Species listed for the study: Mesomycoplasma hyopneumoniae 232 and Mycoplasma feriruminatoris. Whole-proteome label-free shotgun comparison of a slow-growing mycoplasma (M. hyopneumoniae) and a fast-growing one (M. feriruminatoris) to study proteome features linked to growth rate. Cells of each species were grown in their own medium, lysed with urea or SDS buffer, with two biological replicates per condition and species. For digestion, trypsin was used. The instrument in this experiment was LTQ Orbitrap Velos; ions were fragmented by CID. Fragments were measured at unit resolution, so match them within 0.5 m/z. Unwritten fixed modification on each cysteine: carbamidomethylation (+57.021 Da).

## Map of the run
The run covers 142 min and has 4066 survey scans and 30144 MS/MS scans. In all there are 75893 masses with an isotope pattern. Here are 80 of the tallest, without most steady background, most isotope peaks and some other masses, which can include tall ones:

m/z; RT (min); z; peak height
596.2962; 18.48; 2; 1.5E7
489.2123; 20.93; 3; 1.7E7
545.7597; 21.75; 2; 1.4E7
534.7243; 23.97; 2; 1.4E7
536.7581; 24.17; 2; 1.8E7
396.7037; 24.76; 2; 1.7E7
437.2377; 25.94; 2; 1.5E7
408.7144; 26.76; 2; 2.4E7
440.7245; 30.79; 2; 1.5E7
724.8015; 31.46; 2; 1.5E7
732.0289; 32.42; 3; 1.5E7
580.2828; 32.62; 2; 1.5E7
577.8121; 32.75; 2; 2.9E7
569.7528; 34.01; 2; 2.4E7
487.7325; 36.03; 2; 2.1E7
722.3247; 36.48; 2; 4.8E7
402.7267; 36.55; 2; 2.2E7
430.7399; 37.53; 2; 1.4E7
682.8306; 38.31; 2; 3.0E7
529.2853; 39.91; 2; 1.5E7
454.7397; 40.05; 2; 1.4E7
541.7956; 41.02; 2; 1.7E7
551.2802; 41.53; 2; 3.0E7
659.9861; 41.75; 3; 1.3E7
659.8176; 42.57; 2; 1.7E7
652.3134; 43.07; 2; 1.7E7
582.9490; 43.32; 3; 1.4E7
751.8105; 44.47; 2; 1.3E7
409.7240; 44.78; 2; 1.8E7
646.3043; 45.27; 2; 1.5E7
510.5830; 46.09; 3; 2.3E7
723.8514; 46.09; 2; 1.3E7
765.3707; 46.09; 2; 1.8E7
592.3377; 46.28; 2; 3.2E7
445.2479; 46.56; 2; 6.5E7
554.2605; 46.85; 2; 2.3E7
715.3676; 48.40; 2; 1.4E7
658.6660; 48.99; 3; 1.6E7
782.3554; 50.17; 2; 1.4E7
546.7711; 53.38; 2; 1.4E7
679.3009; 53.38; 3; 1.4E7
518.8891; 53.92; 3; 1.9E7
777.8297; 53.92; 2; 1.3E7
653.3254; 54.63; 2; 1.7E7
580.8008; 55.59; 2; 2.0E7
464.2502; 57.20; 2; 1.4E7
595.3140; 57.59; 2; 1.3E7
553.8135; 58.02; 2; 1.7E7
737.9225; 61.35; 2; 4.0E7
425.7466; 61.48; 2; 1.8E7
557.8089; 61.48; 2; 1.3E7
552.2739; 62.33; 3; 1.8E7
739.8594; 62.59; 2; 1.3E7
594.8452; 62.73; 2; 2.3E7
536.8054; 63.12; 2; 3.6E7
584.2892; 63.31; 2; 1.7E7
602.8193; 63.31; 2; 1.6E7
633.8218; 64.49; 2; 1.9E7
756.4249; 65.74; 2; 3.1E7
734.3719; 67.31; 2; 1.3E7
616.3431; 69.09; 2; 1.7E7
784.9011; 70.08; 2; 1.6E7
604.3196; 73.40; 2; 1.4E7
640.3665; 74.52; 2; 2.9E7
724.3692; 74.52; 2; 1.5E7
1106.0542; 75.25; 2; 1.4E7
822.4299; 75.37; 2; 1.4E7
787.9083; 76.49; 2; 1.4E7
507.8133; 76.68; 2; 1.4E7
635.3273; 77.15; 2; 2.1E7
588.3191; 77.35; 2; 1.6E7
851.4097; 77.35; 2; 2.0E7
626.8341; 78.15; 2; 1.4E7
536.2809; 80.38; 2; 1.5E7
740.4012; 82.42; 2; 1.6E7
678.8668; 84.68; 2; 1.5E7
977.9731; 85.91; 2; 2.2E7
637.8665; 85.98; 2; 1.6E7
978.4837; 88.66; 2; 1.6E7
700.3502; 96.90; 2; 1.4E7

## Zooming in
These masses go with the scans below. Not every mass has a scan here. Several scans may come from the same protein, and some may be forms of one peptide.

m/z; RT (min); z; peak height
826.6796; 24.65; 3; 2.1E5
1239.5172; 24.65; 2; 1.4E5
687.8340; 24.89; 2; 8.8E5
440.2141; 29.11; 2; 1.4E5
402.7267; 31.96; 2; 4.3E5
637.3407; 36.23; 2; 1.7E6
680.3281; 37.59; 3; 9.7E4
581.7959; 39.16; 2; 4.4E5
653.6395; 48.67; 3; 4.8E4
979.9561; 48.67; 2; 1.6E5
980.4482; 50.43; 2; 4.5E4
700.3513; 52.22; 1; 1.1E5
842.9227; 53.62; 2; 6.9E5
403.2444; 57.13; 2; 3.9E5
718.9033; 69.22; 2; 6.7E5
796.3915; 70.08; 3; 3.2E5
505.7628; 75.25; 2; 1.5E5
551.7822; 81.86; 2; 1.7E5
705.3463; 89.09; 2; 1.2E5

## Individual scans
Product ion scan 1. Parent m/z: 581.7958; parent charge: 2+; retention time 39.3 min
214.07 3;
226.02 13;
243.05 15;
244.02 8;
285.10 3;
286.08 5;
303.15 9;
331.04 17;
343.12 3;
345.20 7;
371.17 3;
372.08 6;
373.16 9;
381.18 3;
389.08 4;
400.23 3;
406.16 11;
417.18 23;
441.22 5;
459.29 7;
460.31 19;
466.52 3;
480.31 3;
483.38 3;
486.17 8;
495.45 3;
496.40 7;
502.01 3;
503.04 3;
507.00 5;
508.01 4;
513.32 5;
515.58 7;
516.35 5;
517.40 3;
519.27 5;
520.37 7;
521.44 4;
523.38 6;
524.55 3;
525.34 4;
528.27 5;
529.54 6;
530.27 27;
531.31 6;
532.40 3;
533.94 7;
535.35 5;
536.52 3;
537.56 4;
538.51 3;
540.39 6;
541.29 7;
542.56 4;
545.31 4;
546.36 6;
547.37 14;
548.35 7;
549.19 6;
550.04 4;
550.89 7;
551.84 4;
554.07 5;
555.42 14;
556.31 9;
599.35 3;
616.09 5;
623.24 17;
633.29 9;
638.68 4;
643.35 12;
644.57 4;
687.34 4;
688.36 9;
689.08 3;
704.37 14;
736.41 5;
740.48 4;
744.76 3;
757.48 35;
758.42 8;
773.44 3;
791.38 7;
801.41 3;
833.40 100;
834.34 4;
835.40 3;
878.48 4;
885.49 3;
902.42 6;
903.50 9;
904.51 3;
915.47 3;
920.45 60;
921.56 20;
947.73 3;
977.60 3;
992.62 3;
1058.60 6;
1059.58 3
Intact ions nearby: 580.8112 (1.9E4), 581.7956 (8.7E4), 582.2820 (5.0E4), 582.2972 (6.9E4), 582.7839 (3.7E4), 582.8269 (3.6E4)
Peak assignments: 226.02 is b2-17; 243.05 is b2; 345.20 is y3; 389.08 is b3-17; 406.16 is b3; 441.22 is y4-18; 459.29 is y4; 530.27 is y5; 531.31 is y5 isotope; 633.29 is b5; 643.35 is y6; 687.34 is b6-17; 704.37 is b6; 757.48 is y7; 758.42 is y7 isotope; 801.41 is b7-17; 903.50 is y8-17; 904.51 is y8-17 isotope; 920.45 is y8; 921.56 is y8 isotope
Peptide: NQYNLANTPK (firm)

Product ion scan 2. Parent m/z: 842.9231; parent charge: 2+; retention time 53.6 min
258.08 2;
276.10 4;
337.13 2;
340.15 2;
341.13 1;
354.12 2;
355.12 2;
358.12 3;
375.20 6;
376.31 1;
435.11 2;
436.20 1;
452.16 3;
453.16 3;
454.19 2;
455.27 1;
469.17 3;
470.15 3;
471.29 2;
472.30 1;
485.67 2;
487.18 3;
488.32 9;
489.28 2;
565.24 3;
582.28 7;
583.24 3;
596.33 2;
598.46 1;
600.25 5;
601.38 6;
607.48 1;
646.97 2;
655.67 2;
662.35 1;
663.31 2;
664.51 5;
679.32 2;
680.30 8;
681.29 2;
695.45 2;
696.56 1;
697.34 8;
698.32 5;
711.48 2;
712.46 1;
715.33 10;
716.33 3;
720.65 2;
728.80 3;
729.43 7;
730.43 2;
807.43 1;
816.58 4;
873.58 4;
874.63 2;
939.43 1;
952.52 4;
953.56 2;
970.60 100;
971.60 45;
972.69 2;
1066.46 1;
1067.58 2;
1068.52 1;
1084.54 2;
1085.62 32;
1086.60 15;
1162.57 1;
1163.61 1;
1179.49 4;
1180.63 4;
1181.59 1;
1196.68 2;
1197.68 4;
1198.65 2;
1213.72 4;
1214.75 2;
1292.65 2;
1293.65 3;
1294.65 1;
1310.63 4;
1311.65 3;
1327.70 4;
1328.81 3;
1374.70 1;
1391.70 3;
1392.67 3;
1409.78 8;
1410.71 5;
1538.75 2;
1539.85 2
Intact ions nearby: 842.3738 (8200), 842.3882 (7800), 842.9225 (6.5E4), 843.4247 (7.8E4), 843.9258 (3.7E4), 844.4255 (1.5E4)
Peak assignments: 258.08 is y2-18; 276.10 is y2; 358.12 is b3; 375.20 is y3; 376.31 is y3 isotope; 488.32 is y4; 489.28 is y4 isotope; 582.28 is b5-18; 600.25 is b5; 601.38 is y5; 664.51 is y12^2+; 697.34 is b6-18; 711.48 is y6-18; 715.33 is b6; 716.33 is b6 isotope; 729.43 is y6; 730.43 is y6 isotope; 816.58 is y7; 873.58 is y8; 874.63 is y8 isotope; 952.52 is y9-18; 970.60 is y9; 971.60 is y9 isotope; 1085.62 is y10; 1086.60 is y10 isotope; 1179.49 is b11-18; 1180.63 is b11-17; 1181.59 is b11-17 isotope; 1197.68 is b11; 1198.65 is b11 isotope; 1213.72 is y11; 1214.75 is y11 isotope; 1293.65 is b12-17; 1294.65 is b12-17 isotope; 1310.63 is b12; 1311.65 is b12 isotope; 1327.70 is y12; 1328.81 is y12 isotope; 1391.70 is b13-18; 1392.67 is b13-17; 1409.78 is b13; 1410.71 is b13 isotope
Peptide: EVENQDPGSQILVEK (firm)

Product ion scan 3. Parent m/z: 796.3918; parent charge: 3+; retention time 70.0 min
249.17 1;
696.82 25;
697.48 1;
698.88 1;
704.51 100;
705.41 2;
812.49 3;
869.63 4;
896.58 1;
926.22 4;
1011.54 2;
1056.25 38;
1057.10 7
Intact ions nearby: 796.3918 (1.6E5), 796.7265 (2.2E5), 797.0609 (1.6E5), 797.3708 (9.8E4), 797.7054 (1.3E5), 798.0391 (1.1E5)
Peak assignments: 249.17 is a2; 704.51 is y18^3+; 812.49 is y14^2+; 869.63 is y15^2+; 926.22 is y16^2+; 1056.25 is y18^2+
Peptide: YIPYINPSETINQNVDHQNK (tentative)

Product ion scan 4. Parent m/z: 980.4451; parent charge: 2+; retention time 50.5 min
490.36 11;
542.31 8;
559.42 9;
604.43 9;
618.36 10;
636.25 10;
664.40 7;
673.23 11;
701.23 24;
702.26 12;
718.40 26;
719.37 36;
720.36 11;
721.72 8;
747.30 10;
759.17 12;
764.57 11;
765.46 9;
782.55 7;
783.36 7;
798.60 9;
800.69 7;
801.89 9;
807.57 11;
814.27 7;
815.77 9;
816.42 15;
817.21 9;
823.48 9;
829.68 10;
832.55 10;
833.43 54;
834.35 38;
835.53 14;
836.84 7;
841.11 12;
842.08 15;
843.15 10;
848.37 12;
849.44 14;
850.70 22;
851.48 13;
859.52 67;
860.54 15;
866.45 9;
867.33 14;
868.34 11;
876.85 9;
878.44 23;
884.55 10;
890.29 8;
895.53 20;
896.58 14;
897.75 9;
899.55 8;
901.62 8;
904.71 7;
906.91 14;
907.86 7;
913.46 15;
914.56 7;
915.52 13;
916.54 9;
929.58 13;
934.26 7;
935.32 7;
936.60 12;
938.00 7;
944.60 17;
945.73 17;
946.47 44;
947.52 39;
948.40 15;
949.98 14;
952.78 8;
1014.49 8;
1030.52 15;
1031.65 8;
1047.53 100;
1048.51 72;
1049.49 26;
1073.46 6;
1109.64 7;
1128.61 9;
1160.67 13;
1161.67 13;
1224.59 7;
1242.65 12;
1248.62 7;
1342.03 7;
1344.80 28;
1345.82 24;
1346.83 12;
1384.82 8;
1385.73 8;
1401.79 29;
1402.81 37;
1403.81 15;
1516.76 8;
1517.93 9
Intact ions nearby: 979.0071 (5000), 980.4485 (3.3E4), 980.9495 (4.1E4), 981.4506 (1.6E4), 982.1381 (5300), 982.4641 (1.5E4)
Peak assignments: 490.36 is y4; 542.31 is b5-17; 559.42 is b5; 604.43 is y5; 718.40 is y6; 759.17 is y14^2+; 782.55 is b8-18; 833.43 is y7; 859.52 is y16^2+; 895.53 is b9-18; 896.58 is b9-18 isotope; 913.46 is b9; 914.56 is b9 isotope; 946.47 is y8; 1014.49 is b10; 1030.52 is y9-17; 1031.65 is y9-17 isotope; 1047.53 is y9; 1048.51 is y9 isotope; 1109.64 is b11-18; 1160.67 is y10; 1224.59 is b12-18; 1242.65 is b12; 1344.80 is y12; 1345.82 is y12 isotope; 1401.79 is y13; 1516.76 is y14; 1517.93 is y14 isotope
Peptide: IESNN[Deamidated]GPSLTLDNNDNNK (good)

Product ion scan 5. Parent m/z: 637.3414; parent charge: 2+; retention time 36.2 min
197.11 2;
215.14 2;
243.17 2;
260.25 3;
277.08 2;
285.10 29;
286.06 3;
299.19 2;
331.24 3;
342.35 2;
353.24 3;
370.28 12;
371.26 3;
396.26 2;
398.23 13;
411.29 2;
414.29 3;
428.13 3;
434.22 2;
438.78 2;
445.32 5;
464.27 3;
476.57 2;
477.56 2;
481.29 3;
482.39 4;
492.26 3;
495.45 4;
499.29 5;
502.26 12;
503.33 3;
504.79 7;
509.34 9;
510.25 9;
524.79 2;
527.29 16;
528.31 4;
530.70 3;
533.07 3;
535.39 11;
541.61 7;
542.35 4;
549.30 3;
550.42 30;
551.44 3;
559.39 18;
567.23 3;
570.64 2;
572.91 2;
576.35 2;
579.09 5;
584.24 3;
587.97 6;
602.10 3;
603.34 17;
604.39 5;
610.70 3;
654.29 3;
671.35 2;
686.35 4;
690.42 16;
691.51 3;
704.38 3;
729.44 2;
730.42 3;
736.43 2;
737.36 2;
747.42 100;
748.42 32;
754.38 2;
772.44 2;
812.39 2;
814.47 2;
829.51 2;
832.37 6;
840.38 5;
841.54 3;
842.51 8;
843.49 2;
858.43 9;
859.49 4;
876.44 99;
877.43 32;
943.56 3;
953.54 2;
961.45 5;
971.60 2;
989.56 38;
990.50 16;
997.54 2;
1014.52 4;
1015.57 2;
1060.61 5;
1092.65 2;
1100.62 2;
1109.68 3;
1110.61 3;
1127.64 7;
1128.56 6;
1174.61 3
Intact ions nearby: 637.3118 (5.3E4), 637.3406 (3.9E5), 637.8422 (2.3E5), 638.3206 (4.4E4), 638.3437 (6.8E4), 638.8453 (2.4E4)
Peak assignments: 243.17 is y2-17; 260.25 is y2; 285.10 is b3; 331.24 is y3; 370.28 is a4; 398.23 is b4; 445.32 is y4; 499.29 is a5; 502.26 is y5; 503.33 is y5 isotope; 509.34 is b5-18; 527.29 is b5; 528.31 is b5 isotope; 550.42 is y11-18^2+; 559.39 is y11^2+; 567.23 is b6-17; 584.24 is b6; 603.34 is y6; 604.39 is y6 isotope; 654.29 is b7-17; 671.35 is b7; 690.42 is y7; 691.51 is y7 isotope; 729.44 is y8-18; 730.42 is y8-17; 747.42 is y8; 748.42 is y8 isotope; 754.38 is b8-18; 772.44 is b8; 812.39 is b9-17; 829.51 is b9; 858.43 is y9-18; 876.44 is y9; 877.43 is y9 isotope; 943.56 is b10; 971.60 is y10-18; 989.56 is y10; 990.50 is y10 isotope; 997.54 is b11-17; 1014.52 is b11; 1015.57 is b11 isotope; 1127.64 is b12; 1128.56 is b12 isotope; 1174.61 is y12
Peptide: VGQIEGSTGNAIK (firm)

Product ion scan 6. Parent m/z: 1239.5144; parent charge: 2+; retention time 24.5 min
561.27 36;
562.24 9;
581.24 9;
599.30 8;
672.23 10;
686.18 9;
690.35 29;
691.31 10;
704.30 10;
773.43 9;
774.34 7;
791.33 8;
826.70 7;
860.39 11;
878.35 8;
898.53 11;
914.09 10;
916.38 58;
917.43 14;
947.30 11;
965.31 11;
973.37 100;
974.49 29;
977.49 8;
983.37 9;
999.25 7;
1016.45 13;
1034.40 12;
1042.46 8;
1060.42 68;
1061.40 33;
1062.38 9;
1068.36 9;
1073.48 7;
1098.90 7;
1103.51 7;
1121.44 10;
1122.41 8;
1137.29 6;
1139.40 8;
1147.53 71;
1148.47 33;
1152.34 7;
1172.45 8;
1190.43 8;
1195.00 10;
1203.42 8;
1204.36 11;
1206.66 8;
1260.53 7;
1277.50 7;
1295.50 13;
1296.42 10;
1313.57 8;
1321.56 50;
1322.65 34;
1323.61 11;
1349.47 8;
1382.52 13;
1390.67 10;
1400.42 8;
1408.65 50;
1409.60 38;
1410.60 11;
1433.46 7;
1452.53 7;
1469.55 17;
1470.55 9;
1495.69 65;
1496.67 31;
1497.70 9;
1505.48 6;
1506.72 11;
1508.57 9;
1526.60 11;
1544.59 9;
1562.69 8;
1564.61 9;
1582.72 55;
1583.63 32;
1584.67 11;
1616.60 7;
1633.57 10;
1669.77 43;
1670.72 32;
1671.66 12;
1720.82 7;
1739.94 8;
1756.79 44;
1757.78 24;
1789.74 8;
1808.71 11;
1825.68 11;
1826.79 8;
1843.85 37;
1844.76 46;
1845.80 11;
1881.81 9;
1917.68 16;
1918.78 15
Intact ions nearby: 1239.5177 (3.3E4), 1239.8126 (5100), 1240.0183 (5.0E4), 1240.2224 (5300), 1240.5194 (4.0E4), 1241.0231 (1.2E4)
Peak assignments: 561.27 is y5; 562.24 is y5 isotope; 690.35 is y6; 691.31 is y6 isotope; 704.30 is b8-18; 791.33 is b9-18; 878.35 is b10-18; 898.53 is y8-18; 916.38 is y8; 917.43 is y8 isotope; 965.31 is b11-18; 973.37 is y9; 974.49 is y9 isotope; 983.37 is b11; 1060.42 is y10; 1061.40 is y10 isotope; 1073.48 is y22^2+; 1139.40 is b13-18; 1147.53 is y11; 1148.47 is y11 isotope; 1313.57 is b15-18; 1321.56 is y13; 1322.65 is y13 isotope; 1400.42 is b16-18; 1408.65 is y14; 1409.60 is y14 isotope; 1495.69 is y15; 1496.67 is y15 isotope; 1505.48 is b17; 1544.59 is b18-18; 1562.69 is b18; 1582.72 is y16; 1583.63 is y16 isotope; 1669.77 is y17; 1670.72 is y17 isotope; 1756.79 is y18; 1757.78 is y18 isotope; 1843.85 is y19; 1844.76 is y19 isotope; 1917.68 is b21; 1918.78 is b21 isotope
Peptide: TGSSSSQSSSSSSSSSSGPEEGEEVK (firm)

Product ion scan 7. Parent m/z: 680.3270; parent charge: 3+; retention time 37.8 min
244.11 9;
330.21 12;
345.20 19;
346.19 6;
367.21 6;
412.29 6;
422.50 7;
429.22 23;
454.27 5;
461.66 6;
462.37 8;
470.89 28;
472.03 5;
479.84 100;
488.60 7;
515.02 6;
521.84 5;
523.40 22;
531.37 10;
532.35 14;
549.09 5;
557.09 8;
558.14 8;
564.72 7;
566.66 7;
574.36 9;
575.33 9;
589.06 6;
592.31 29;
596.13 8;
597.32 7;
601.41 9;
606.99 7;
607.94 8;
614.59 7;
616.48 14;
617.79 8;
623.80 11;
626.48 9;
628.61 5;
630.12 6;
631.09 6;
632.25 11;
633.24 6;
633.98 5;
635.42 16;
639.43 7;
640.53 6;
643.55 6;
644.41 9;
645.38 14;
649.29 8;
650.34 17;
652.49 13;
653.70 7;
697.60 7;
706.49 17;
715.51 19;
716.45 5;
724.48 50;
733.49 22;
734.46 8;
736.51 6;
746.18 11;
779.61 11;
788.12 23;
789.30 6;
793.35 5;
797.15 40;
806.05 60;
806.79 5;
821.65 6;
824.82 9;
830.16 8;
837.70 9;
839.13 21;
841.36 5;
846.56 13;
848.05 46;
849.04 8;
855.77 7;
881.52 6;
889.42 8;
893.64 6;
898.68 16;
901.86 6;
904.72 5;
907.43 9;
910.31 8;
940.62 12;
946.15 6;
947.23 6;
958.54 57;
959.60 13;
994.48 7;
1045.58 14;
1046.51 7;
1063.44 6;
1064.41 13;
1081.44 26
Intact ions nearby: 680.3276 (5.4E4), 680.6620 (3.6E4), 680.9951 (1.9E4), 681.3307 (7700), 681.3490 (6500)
Peak assignments: 244.11 is y2; 330.21 is b3; 345.20 is y3; 429.22 is b4; 479.84 is y9^2+; 523.40 is y10^2+; 531.37 is y5; 532.35 is b10-18^2+; 592.31 is b5; 623.80 is y12^2+; 632.25 is y6; 724.48 is y14^2+; 733.49 is y7; 734.46 is y7 isotope; 793.35 is b7; 806.05 is y15^2+; 839.13 is b16-18^2+; 848.05 is b16^2+; 889.42 is b8-18 or b17-18^2+; 898.68 is b17^2+; 907.43 is b8; 958.54 is y9; 959.60 is y9 isotope; 994.48 is b9; 1045.58 is y10; 1046.51 is y10 isotope; 1063.44 is b10-18; 1081.44 is b10
Peptide: SNQVYSNNSSPQTTSVTPK (firm)

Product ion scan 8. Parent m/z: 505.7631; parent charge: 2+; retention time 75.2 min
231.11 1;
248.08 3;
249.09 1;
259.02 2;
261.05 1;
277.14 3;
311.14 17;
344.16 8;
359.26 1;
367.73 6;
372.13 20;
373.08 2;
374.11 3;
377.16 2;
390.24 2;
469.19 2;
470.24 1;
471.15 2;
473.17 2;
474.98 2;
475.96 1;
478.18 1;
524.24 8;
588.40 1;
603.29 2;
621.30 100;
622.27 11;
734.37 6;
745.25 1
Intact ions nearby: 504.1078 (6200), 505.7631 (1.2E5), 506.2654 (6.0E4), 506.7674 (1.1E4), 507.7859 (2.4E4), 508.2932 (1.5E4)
Peak assignments: 248.08 is y2; 277.14 is b2; 311.14 is y5^2+; 367.73 is y6^2+; 372.13 is b3-18; 373.08 is b3-18 isotope; 377.16 is y3; 469.19 is b4-18; 524.24 is y4; 603.29 is y5-18; 621.30 is y5; 622.27 is y5 isotope; 734.37 is y6
Peptide: EFLPFETK (good)

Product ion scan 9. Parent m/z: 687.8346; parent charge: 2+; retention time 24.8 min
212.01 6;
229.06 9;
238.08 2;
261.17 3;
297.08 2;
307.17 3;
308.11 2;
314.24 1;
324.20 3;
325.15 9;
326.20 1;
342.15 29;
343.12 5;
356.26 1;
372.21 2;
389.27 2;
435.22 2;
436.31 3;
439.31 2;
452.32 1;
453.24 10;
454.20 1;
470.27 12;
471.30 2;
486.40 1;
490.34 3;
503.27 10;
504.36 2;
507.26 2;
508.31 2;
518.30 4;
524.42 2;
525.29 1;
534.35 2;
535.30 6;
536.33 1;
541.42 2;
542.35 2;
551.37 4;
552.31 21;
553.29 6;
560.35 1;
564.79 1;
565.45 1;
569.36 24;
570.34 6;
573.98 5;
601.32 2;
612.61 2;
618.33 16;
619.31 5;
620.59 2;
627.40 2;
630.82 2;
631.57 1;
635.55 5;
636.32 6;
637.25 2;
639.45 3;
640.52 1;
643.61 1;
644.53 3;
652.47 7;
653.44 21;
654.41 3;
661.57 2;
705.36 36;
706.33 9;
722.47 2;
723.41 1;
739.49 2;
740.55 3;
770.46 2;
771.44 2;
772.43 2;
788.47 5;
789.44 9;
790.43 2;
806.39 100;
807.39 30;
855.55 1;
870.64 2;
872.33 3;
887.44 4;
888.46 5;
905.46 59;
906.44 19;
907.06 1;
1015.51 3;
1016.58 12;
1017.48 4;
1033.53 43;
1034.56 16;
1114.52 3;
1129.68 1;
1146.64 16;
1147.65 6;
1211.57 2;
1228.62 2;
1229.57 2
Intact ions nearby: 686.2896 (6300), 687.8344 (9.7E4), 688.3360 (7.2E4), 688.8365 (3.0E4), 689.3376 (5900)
Peak assignments: 212.01 is b2-17; 229.06 is b2; 261.17 is y2; 324.20 is b3-18; 325.15 is b3-17; 342.15 is b3; 372.21 is y3-17; 453.24 is b4-17; 454.20 is b4-17 isotope; 470.27 is b4; 471.30 is b4 isotope; 503.27 is y4; 504.36 is y4 isotope; 541.42 is a5; 551.37 is b5-18; 552.31 is b5-17; 553.29 is b5-17 isotope; 569.36 is b5; 570.34 is b5 isotope; 573.98 is y10^2+; 618.33 is y5; 619.31 is y5 isotope; 652.47 is b6-18; 653.44 is b6-17; 654.41 is b6-17 isotope; 705.36 is y6; 706.33 is y6 isotope; 739.49 is b7-18; 788.47 is y7-18; 789.44 is y7-17; 790.43 is y7-17 isotope; 806.39 is y7; 807.39 is y7 isotope; 872.33 is b8; 887.44 is y8-18; 888.46 is y8-17; 905.46 is y8; 906.44 is y8 isotope; 1015.51 is y9-18; 1016.58 is y9-17; 1017.48 is y9-17 isotope; 1033.53 is y9; 1034.56 is y9 isotope; 1114.52 is b10; 1146.64 is y10; 1147.65 is y10 isotope; 1228.62 is b11; 1229.57 is b11 isotope
Peptide: NNLQVTSDNQNK (firm)

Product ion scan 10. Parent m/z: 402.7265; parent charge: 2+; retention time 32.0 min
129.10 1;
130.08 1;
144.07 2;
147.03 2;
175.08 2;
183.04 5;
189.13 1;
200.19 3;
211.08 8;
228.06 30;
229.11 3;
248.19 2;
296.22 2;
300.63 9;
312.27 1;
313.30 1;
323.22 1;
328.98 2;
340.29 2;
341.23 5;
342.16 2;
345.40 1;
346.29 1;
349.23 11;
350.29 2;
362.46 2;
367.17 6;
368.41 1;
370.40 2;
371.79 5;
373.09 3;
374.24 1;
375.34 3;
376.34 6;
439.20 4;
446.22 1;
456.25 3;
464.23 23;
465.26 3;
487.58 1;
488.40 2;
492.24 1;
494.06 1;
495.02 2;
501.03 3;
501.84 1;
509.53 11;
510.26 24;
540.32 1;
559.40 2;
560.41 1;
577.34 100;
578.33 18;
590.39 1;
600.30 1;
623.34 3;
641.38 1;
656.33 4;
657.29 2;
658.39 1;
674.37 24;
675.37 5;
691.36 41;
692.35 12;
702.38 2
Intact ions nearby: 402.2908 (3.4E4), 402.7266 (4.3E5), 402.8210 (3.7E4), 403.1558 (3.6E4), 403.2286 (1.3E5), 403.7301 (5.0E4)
Peak assignments: 147.03 is y1; 200.19 is a2; 211.08 is b2-17; 228.06 is b2; 248.19 is y2; 341.23 is b3; 349.23 is y3; 350.29 is y3 isotope; 439.20 is b4-17; 456.25 is b4; 464.23 is y4; 465.26 is y4 isotope; 559.40 is y5-18; 577.34 is y5; 578.33 is y5 isotope; 674.37 is y6-17; 675.37 is y6-17 isotope; 691.36 is y6; 692.35 is y6 isotope
Peptide: INLDTTK (firm)

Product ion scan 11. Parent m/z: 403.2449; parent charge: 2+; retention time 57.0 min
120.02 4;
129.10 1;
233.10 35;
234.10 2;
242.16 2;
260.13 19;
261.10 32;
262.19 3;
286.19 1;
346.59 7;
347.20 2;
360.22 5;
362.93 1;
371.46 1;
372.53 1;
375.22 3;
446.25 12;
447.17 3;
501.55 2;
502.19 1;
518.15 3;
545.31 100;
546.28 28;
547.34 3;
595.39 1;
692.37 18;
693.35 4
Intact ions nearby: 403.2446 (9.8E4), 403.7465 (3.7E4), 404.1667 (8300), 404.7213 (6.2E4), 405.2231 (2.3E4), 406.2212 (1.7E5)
Peak assignments: 120.02 is Imm-F; 129.10 is y1-18; 233.10 is a2; 260.13 is y2; 261.10 is b2; 346.59 is y6^2+; 360.22 is b3; 375.22 is y3; 446.25 is y4; 447.17 is y4 isotope; 545.31 is y5; 546.28 is b5; 547.34 is b5 isotope; 692.37 is y6; 693.35 is y6 isotope
Peptide: IFVADIK (firm)

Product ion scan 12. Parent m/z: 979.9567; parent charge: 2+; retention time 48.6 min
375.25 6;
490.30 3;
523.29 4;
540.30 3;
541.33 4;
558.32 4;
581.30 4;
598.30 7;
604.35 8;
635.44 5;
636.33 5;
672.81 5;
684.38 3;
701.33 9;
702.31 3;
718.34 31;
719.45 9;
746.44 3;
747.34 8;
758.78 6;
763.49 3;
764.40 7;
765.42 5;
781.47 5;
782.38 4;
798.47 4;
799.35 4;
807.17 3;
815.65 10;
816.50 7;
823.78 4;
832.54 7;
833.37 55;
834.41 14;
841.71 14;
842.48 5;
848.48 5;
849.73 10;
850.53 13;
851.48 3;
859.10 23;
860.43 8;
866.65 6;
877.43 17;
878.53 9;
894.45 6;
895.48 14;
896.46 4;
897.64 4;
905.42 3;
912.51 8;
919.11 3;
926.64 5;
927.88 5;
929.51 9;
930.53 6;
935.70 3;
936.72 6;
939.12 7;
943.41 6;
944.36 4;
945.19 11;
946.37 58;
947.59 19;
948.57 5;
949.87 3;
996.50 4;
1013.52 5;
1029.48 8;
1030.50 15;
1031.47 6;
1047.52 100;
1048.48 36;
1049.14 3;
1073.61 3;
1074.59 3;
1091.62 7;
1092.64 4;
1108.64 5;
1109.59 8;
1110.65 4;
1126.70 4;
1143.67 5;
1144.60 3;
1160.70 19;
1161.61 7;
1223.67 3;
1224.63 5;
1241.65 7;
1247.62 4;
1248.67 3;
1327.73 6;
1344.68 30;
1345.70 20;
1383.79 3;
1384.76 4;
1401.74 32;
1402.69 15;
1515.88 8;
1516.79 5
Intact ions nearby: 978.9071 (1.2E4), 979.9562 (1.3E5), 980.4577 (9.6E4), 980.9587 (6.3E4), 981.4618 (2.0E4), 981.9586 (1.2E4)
Against scan 4, this peptide measures about 0.98 Da lighter. Recurring here: scan 4's y6, y7, y8, y9, y10, y12, y13 and y16^2+.
Peak assignments: 375.25 is y3; 490.30 is y4; 540.30 is b5-18; 541.33 is b5-17; 558.32 is b5; 598.30 is b6-17; 604.35 is y5; 684.38 is a7; 701.33 is y6-17 or y13^2+; 718.34 is y6; 719.45 is y6 isotope; 781.47 is b8-18; 799.35 is b8; 815.65 is y15^2+; 833.37 is y7; 834.41 is y7 isotope; 859.10 is y16^2+; 894.45 is b9-18; 895.48 is b9-17; 896.46 is b9-17 isotope; 912.51 is b9; 929.51 is y8-17; 930.53 is y8-17 isotope; 946.37 is y8; 996.50 is b10-17; 1013.52 is b10; 1029.48 is y9-18; 1030.50 is y9-17; 1031.47 is y9-17 isotope; 1047.52 is y9; 1048.48 is y9 isotope; 1108.64 is b11-18; 1109.59 is b11-17; 1110.65 is b11-17 isotope; 1126.70 is b11; 1160.70 is y10; 1161.61 is y10 isotope; 1223.67 is b12-18; 1224.63 is b12-17; 1241.65 is b12; 1247.62 is y11; 1248.67 is y11 isotope; 1344.68 is y12; 1345.70 is y12 isotope; 1384.76 is y13-17; 1401.74 is y13; 1402.69 is y13 isotope; 1515.88 is y14; 1516.79 is y14 isotope
Peptide: IESNNGPSLTLDNNDNNK (firm)

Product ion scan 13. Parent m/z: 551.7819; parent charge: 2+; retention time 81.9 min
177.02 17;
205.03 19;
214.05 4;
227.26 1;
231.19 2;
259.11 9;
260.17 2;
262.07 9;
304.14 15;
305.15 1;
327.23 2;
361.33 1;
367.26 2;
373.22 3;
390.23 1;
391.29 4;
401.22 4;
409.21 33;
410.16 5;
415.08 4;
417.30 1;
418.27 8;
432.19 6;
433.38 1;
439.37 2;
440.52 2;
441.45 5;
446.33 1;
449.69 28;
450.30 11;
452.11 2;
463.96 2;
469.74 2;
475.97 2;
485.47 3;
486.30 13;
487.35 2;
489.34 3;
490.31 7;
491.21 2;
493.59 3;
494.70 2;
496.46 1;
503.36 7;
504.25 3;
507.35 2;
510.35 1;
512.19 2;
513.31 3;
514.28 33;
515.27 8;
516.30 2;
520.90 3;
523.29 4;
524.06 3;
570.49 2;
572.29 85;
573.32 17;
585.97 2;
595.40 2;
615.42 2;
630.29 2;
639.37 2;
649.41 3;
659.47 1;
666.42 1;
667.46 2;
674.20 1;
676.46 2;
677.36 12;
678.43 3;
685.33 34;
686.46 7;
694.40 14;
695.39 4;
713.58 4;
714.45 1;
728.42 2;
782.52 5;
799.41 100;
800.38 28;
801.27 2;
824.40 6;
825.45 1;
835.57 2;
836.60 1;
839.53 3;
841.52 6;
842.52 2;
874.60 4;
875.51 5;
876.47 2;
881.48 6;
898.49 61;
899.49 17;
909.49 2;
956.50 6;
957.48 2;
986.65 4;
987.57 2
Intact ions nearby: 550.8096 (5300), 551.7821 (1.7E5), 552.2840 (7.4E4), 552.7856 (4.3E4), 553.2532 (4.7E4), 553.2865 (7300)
Peak assignments: 177.02 is a2; 205.03 is b2; 262.07 is y2; 304.14 is b3; 401.22 is b4-17; 409.21 is y3; 410.16 is y3 isotope; 418.27 is b4; 449.69 is y7^2+; 503.36 is a5; 513.31 is b5-18; 514.28 is b5-17 or y8-18^2+; 523.29 is y8^2+; 572.29 is y4; 573.32 is y4 isotope; 677.36 is b6-17; 678.43 is b6-17 isotope; 685.33 is y5; 686.46 is y5 isotope; 694.40 is b6; 695.39 is b6 isotope; 799.41 is y6; 800.38 is y6 isotope; 824.40 is b7-17; 825.45 is b7-17 isotope; 841.52 is b7; 842.52 is b7 isotope; 881.48 is y7-17; 898.49 is y7; 899.49 is y7 isotope; 956.50 is b8; 957.48 is b8 isotope
Peptide: GFVNLYFDK (firm)

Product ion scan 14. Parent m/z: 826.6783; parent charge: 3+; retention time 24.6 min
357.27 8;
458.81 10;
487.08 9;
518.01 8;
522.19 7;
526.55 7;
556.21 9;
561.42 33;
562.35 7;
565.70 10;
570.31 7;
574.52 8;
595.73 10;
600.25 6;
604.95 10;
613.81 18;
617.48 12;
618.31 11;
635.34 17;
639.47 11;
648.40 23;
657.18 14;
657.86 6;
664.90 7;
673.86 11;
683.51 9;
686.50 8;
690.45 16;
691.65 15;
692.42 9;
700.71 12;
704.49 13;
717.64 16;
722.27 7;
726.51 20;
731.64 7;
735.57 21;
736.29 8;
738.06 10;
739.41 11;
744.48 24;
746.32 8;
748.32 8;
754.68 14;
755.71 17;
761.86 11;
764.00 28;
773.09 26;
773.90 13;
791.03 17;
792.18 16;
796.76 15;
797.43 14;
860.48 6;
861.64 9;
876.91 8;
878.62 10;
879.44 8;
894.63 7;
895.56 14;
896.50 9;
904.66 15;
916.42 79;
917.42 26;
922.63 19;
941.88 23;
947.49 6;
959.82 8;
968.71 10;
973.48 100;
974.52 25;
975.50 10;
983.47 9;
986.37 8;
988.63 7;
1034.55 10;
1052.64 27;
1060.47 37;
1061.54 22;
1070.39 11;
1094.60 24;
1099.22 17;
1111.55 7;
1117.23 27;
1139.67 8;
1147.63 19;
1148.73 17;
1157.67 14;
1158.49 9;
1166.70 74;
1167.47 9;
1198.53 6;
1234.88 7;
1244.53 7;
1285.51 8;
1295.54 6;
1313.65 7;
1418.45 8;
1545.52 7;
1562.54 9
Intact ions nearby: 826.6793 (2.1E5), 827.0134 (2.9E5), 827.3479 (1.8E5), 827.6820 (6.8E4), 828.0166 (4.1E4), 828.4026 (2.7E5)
Same neutral mass as scan 6, at another charge and at about the same time. Recurring here: scan 6's b11, b18, y5, y6, y8, y9, y10 and y11.
Peak assignments: 357.27 is y3-18; 458.81 is y8^2+; 561.42 is y5; 562.35 is y5 isotope; 570.31 is b13-18^2+; 574.52 is y11^2+; 635.34 is b7; 690.45 is y6; 722.27 is b8; 744.48 is b17-18^2+; 748.32 is y15^2+; 773.09 is b18-18^2+; 916.42 is y8; 917.42 is y8 isotope; 922.63 is y19^2+; 959.82 is b21^2+; 973.48 is y9; 974.52 is y9 isotope; 983.47 is b11; 986.37 is y20^2+; 1052.64 is b23^2+; 1060.47 is y10; 1061.54 is y10 isotope; 1070.39 is b12; 1117.23 is y23^2+ or b24^2+; 1147.63 is y11; 1148.73 is y11 isotope; 1157.67 is b25-18^2+ or b13; 1166.70 is b25^2+; 1244.53 is b14; 1313.65 is b15-18; 1418.45 is b16; 1562.54 is b18
Peptide: TGSSSSQSSSSSSSSSSGPEEGEEVK (firm)

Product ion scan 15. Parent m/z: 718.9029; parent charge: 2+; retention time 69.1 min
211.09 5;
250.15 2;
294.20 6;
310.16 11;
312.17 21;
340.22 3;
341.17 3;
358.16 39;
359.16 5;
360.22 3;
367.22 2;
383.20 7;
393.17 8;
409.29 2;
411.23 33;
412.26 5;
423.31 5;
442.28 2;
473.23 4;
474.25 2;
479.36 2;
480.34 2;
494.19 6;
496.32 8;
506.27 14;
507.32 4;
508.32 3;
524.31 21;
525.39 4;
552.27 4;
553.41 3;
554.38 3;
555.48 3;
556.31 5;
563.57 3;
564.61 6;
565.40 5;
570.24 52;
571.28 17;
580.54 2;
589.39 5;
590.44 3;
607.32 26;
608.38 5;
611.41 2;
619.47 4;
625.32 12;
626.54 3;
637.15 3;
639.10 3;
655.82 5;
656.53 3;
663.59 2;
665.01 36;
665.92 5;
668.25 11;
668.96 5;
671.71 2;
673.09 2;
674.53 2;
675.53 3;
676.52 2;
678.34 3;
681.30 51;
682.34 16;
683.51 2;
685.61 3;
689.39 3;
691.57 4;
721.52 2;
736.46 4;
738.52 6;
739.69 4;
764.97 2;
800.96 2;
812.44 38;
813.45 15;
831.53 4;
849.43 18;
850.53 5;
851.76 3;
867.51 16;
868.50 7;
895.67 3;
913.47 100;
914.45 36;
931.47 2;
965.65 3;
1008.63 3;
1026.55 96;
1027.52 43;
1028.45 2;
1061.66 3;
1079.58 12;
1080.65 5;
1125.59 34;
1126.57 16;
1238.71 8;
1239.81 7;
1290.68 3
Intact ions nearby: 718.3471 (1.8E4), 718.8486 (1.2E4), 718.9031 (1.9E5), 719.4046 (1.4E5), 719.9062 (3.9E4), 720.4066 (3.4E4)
Peak assignments: 294.20 is b3-18; 312.17 is b3; 340.22 is y3-18; 358.16 is y3; 359.16 is y3 isotope; 383.20 is a4; 393.17 is b4-18; 411.23 is b4; 412.26 is b4 isotope; 473.23 is y4; 496.32 is a5; 506.27 is b5-18; 524.31 is b5; 525.39 is b5 isotope; 552.27 is y5-18; 570.24 is y5; 571.28 is y5 isotope; 607.32 is b6-18; 608.38 is b6-18 isotope; 625.32 is b6; 668.25 is y12^2+; 738.52 is b7; 812.44 is y7; 813.45 is y7 isotope; 849.43 is b8-18; 850.53 is b8-18 isotope; 867.51 is b8; 868.50 is b8 isotope; 913.47 is y8; 914.45 is y8 isotope; 1026.55 is y9; 1027.52 is y9 isotope; 1061.66 is b10-18; 1079.58 is b10; 1080.65 is b10 isotope; 1125.59 is y10; 1126.57 is y10 isotope; 1238.71 is y11; 1239.81 is y11 isotope; 1290.68 is b12
Peptide: TPIVITIEPDPNK (firm)

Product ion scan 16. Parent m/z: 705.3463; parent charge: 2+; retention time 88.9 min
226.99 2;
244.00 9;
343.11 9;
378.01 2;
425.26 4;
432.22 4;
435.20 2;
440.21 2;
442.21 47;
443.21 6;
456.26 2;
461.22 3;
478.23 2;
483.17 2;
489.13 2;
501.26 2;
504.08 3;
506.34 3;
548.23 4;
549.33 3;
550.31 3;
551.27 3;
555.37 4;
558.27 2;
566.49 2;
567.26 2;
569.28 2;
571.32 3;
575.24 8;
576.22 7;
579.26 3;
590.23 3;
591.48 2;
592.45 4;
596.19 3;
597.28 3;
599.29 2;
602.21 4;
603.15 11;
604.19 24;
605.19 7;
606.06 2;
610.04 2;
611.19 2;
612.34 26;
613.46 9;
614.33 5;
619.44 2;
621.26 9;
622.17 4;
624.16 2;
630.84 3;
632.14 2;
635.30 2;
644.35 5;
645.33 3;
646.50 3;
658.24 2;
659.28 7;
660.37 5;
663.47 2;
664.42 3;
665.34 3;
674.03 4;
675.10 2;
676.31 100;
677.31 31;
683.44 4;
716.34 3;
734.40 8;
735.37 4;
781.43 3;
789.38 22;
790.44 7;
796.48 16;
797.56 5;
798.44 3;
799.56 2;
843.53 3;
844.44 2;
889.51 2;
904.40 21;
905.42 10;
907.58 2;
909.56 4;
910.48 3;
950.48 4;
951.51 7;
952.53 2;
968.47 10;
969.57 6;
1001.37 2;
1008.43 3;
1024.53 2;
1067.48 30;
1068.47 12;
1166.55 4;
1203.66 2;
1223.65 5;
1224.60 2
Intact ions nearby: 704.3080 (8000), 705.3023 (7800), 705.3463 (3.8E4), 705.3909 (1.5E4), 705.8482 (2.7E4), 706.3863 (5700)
Peak assignments: 244.00 is b2; 343.11 is b3; 432.22 is y4; 478.23 is a4; 506.34 is b4; 579.26 is y5; 603.15 is b5-18; 604.19 is b5-17; 605.19 is b5-17 isotope; 612.34 is y11^2+; 621.26 is b5; 622.17 is b5 isotope; 659.28 is y6-17; 676.31 is y6; 677.31 is y6 isotope; 716.34 is b6-18; 734.40 is b6; 735.37 is b6 isotope; 789.38 is y7; 790.44 is y7 isotope; 904.40 is y8; 905.42 is y8 isotope; 950.48 is a8; 1067.48 is y9; 1068.47 is y9 isotope; 1166.55 is y10; 1223.65 is y11; 1224.60 is y11 isotope
Peptide: WGVYDIPFGNNK (firm)

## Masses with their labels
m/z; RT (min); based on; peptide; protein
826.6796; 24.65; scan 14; TGSSSSQSSSSSSSSSSGPEEGEEVK; mhp447
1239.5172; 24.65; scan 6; TGSSSSQSSSSSSSSSSGPEEGEEVK; mhp447
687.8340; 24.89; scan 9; NNLQVTSDNQNK; mhp447
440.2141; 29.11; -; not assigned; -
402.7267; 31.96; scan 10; INLDTTK; mhp447
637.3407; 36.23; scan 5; VGQIEGSTGNAIK; mhp447
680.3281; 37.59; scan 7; SNQVYSNNSSPQTTSVTPK; mhp447
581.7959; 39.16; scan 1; NQYNLANTPK; mhp447
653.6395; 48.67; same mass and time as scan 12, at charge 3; IESNNGPSLTLDNNDNNK; mhp447
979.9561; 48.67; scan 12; IESNNGPSLTLDNNDNNK; mhp447
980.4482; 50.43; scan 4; IESNN[Deamidated]GPSLTLDNNDNNK; mhp447
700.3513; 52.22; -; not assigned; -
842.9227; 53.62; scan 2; EVENQDPGSQILVEK; mhp447
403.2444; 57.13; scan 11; IFVADIK; mhp447
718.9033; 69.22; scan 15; TPIVITIEPDPNK; mhp447
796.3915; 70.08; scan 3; YIPYINPSETINQNVDHQNK (uncertain); mhp447, if the peptide is right
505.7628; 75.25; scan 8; EFLPFETK; mhp447
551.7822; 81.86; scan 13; GFVNLYFDK; mhp447
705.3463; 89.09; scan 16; WGVYDIPFGNNK; mhp447

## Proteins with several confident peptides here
- Scans 1, 2, 4, 5, 6, 7, 8, 9, 10, 11, 12, 13, 14, 15 and 16: 13 peptides of DUF1410 domain-containing protein (mhp447, Q600K8, Mesomycoplasma hyopneumoniae). These scans cover residues 2764-2770, 2776-2810, 2826-2852, 2860-2866, 2911-2920, 2963-2975, 2979-2986, 2991-3003, 3024-3035, 3186-3203 and 3366-3384 of its 3969 residues. Scan 3 may belong here too.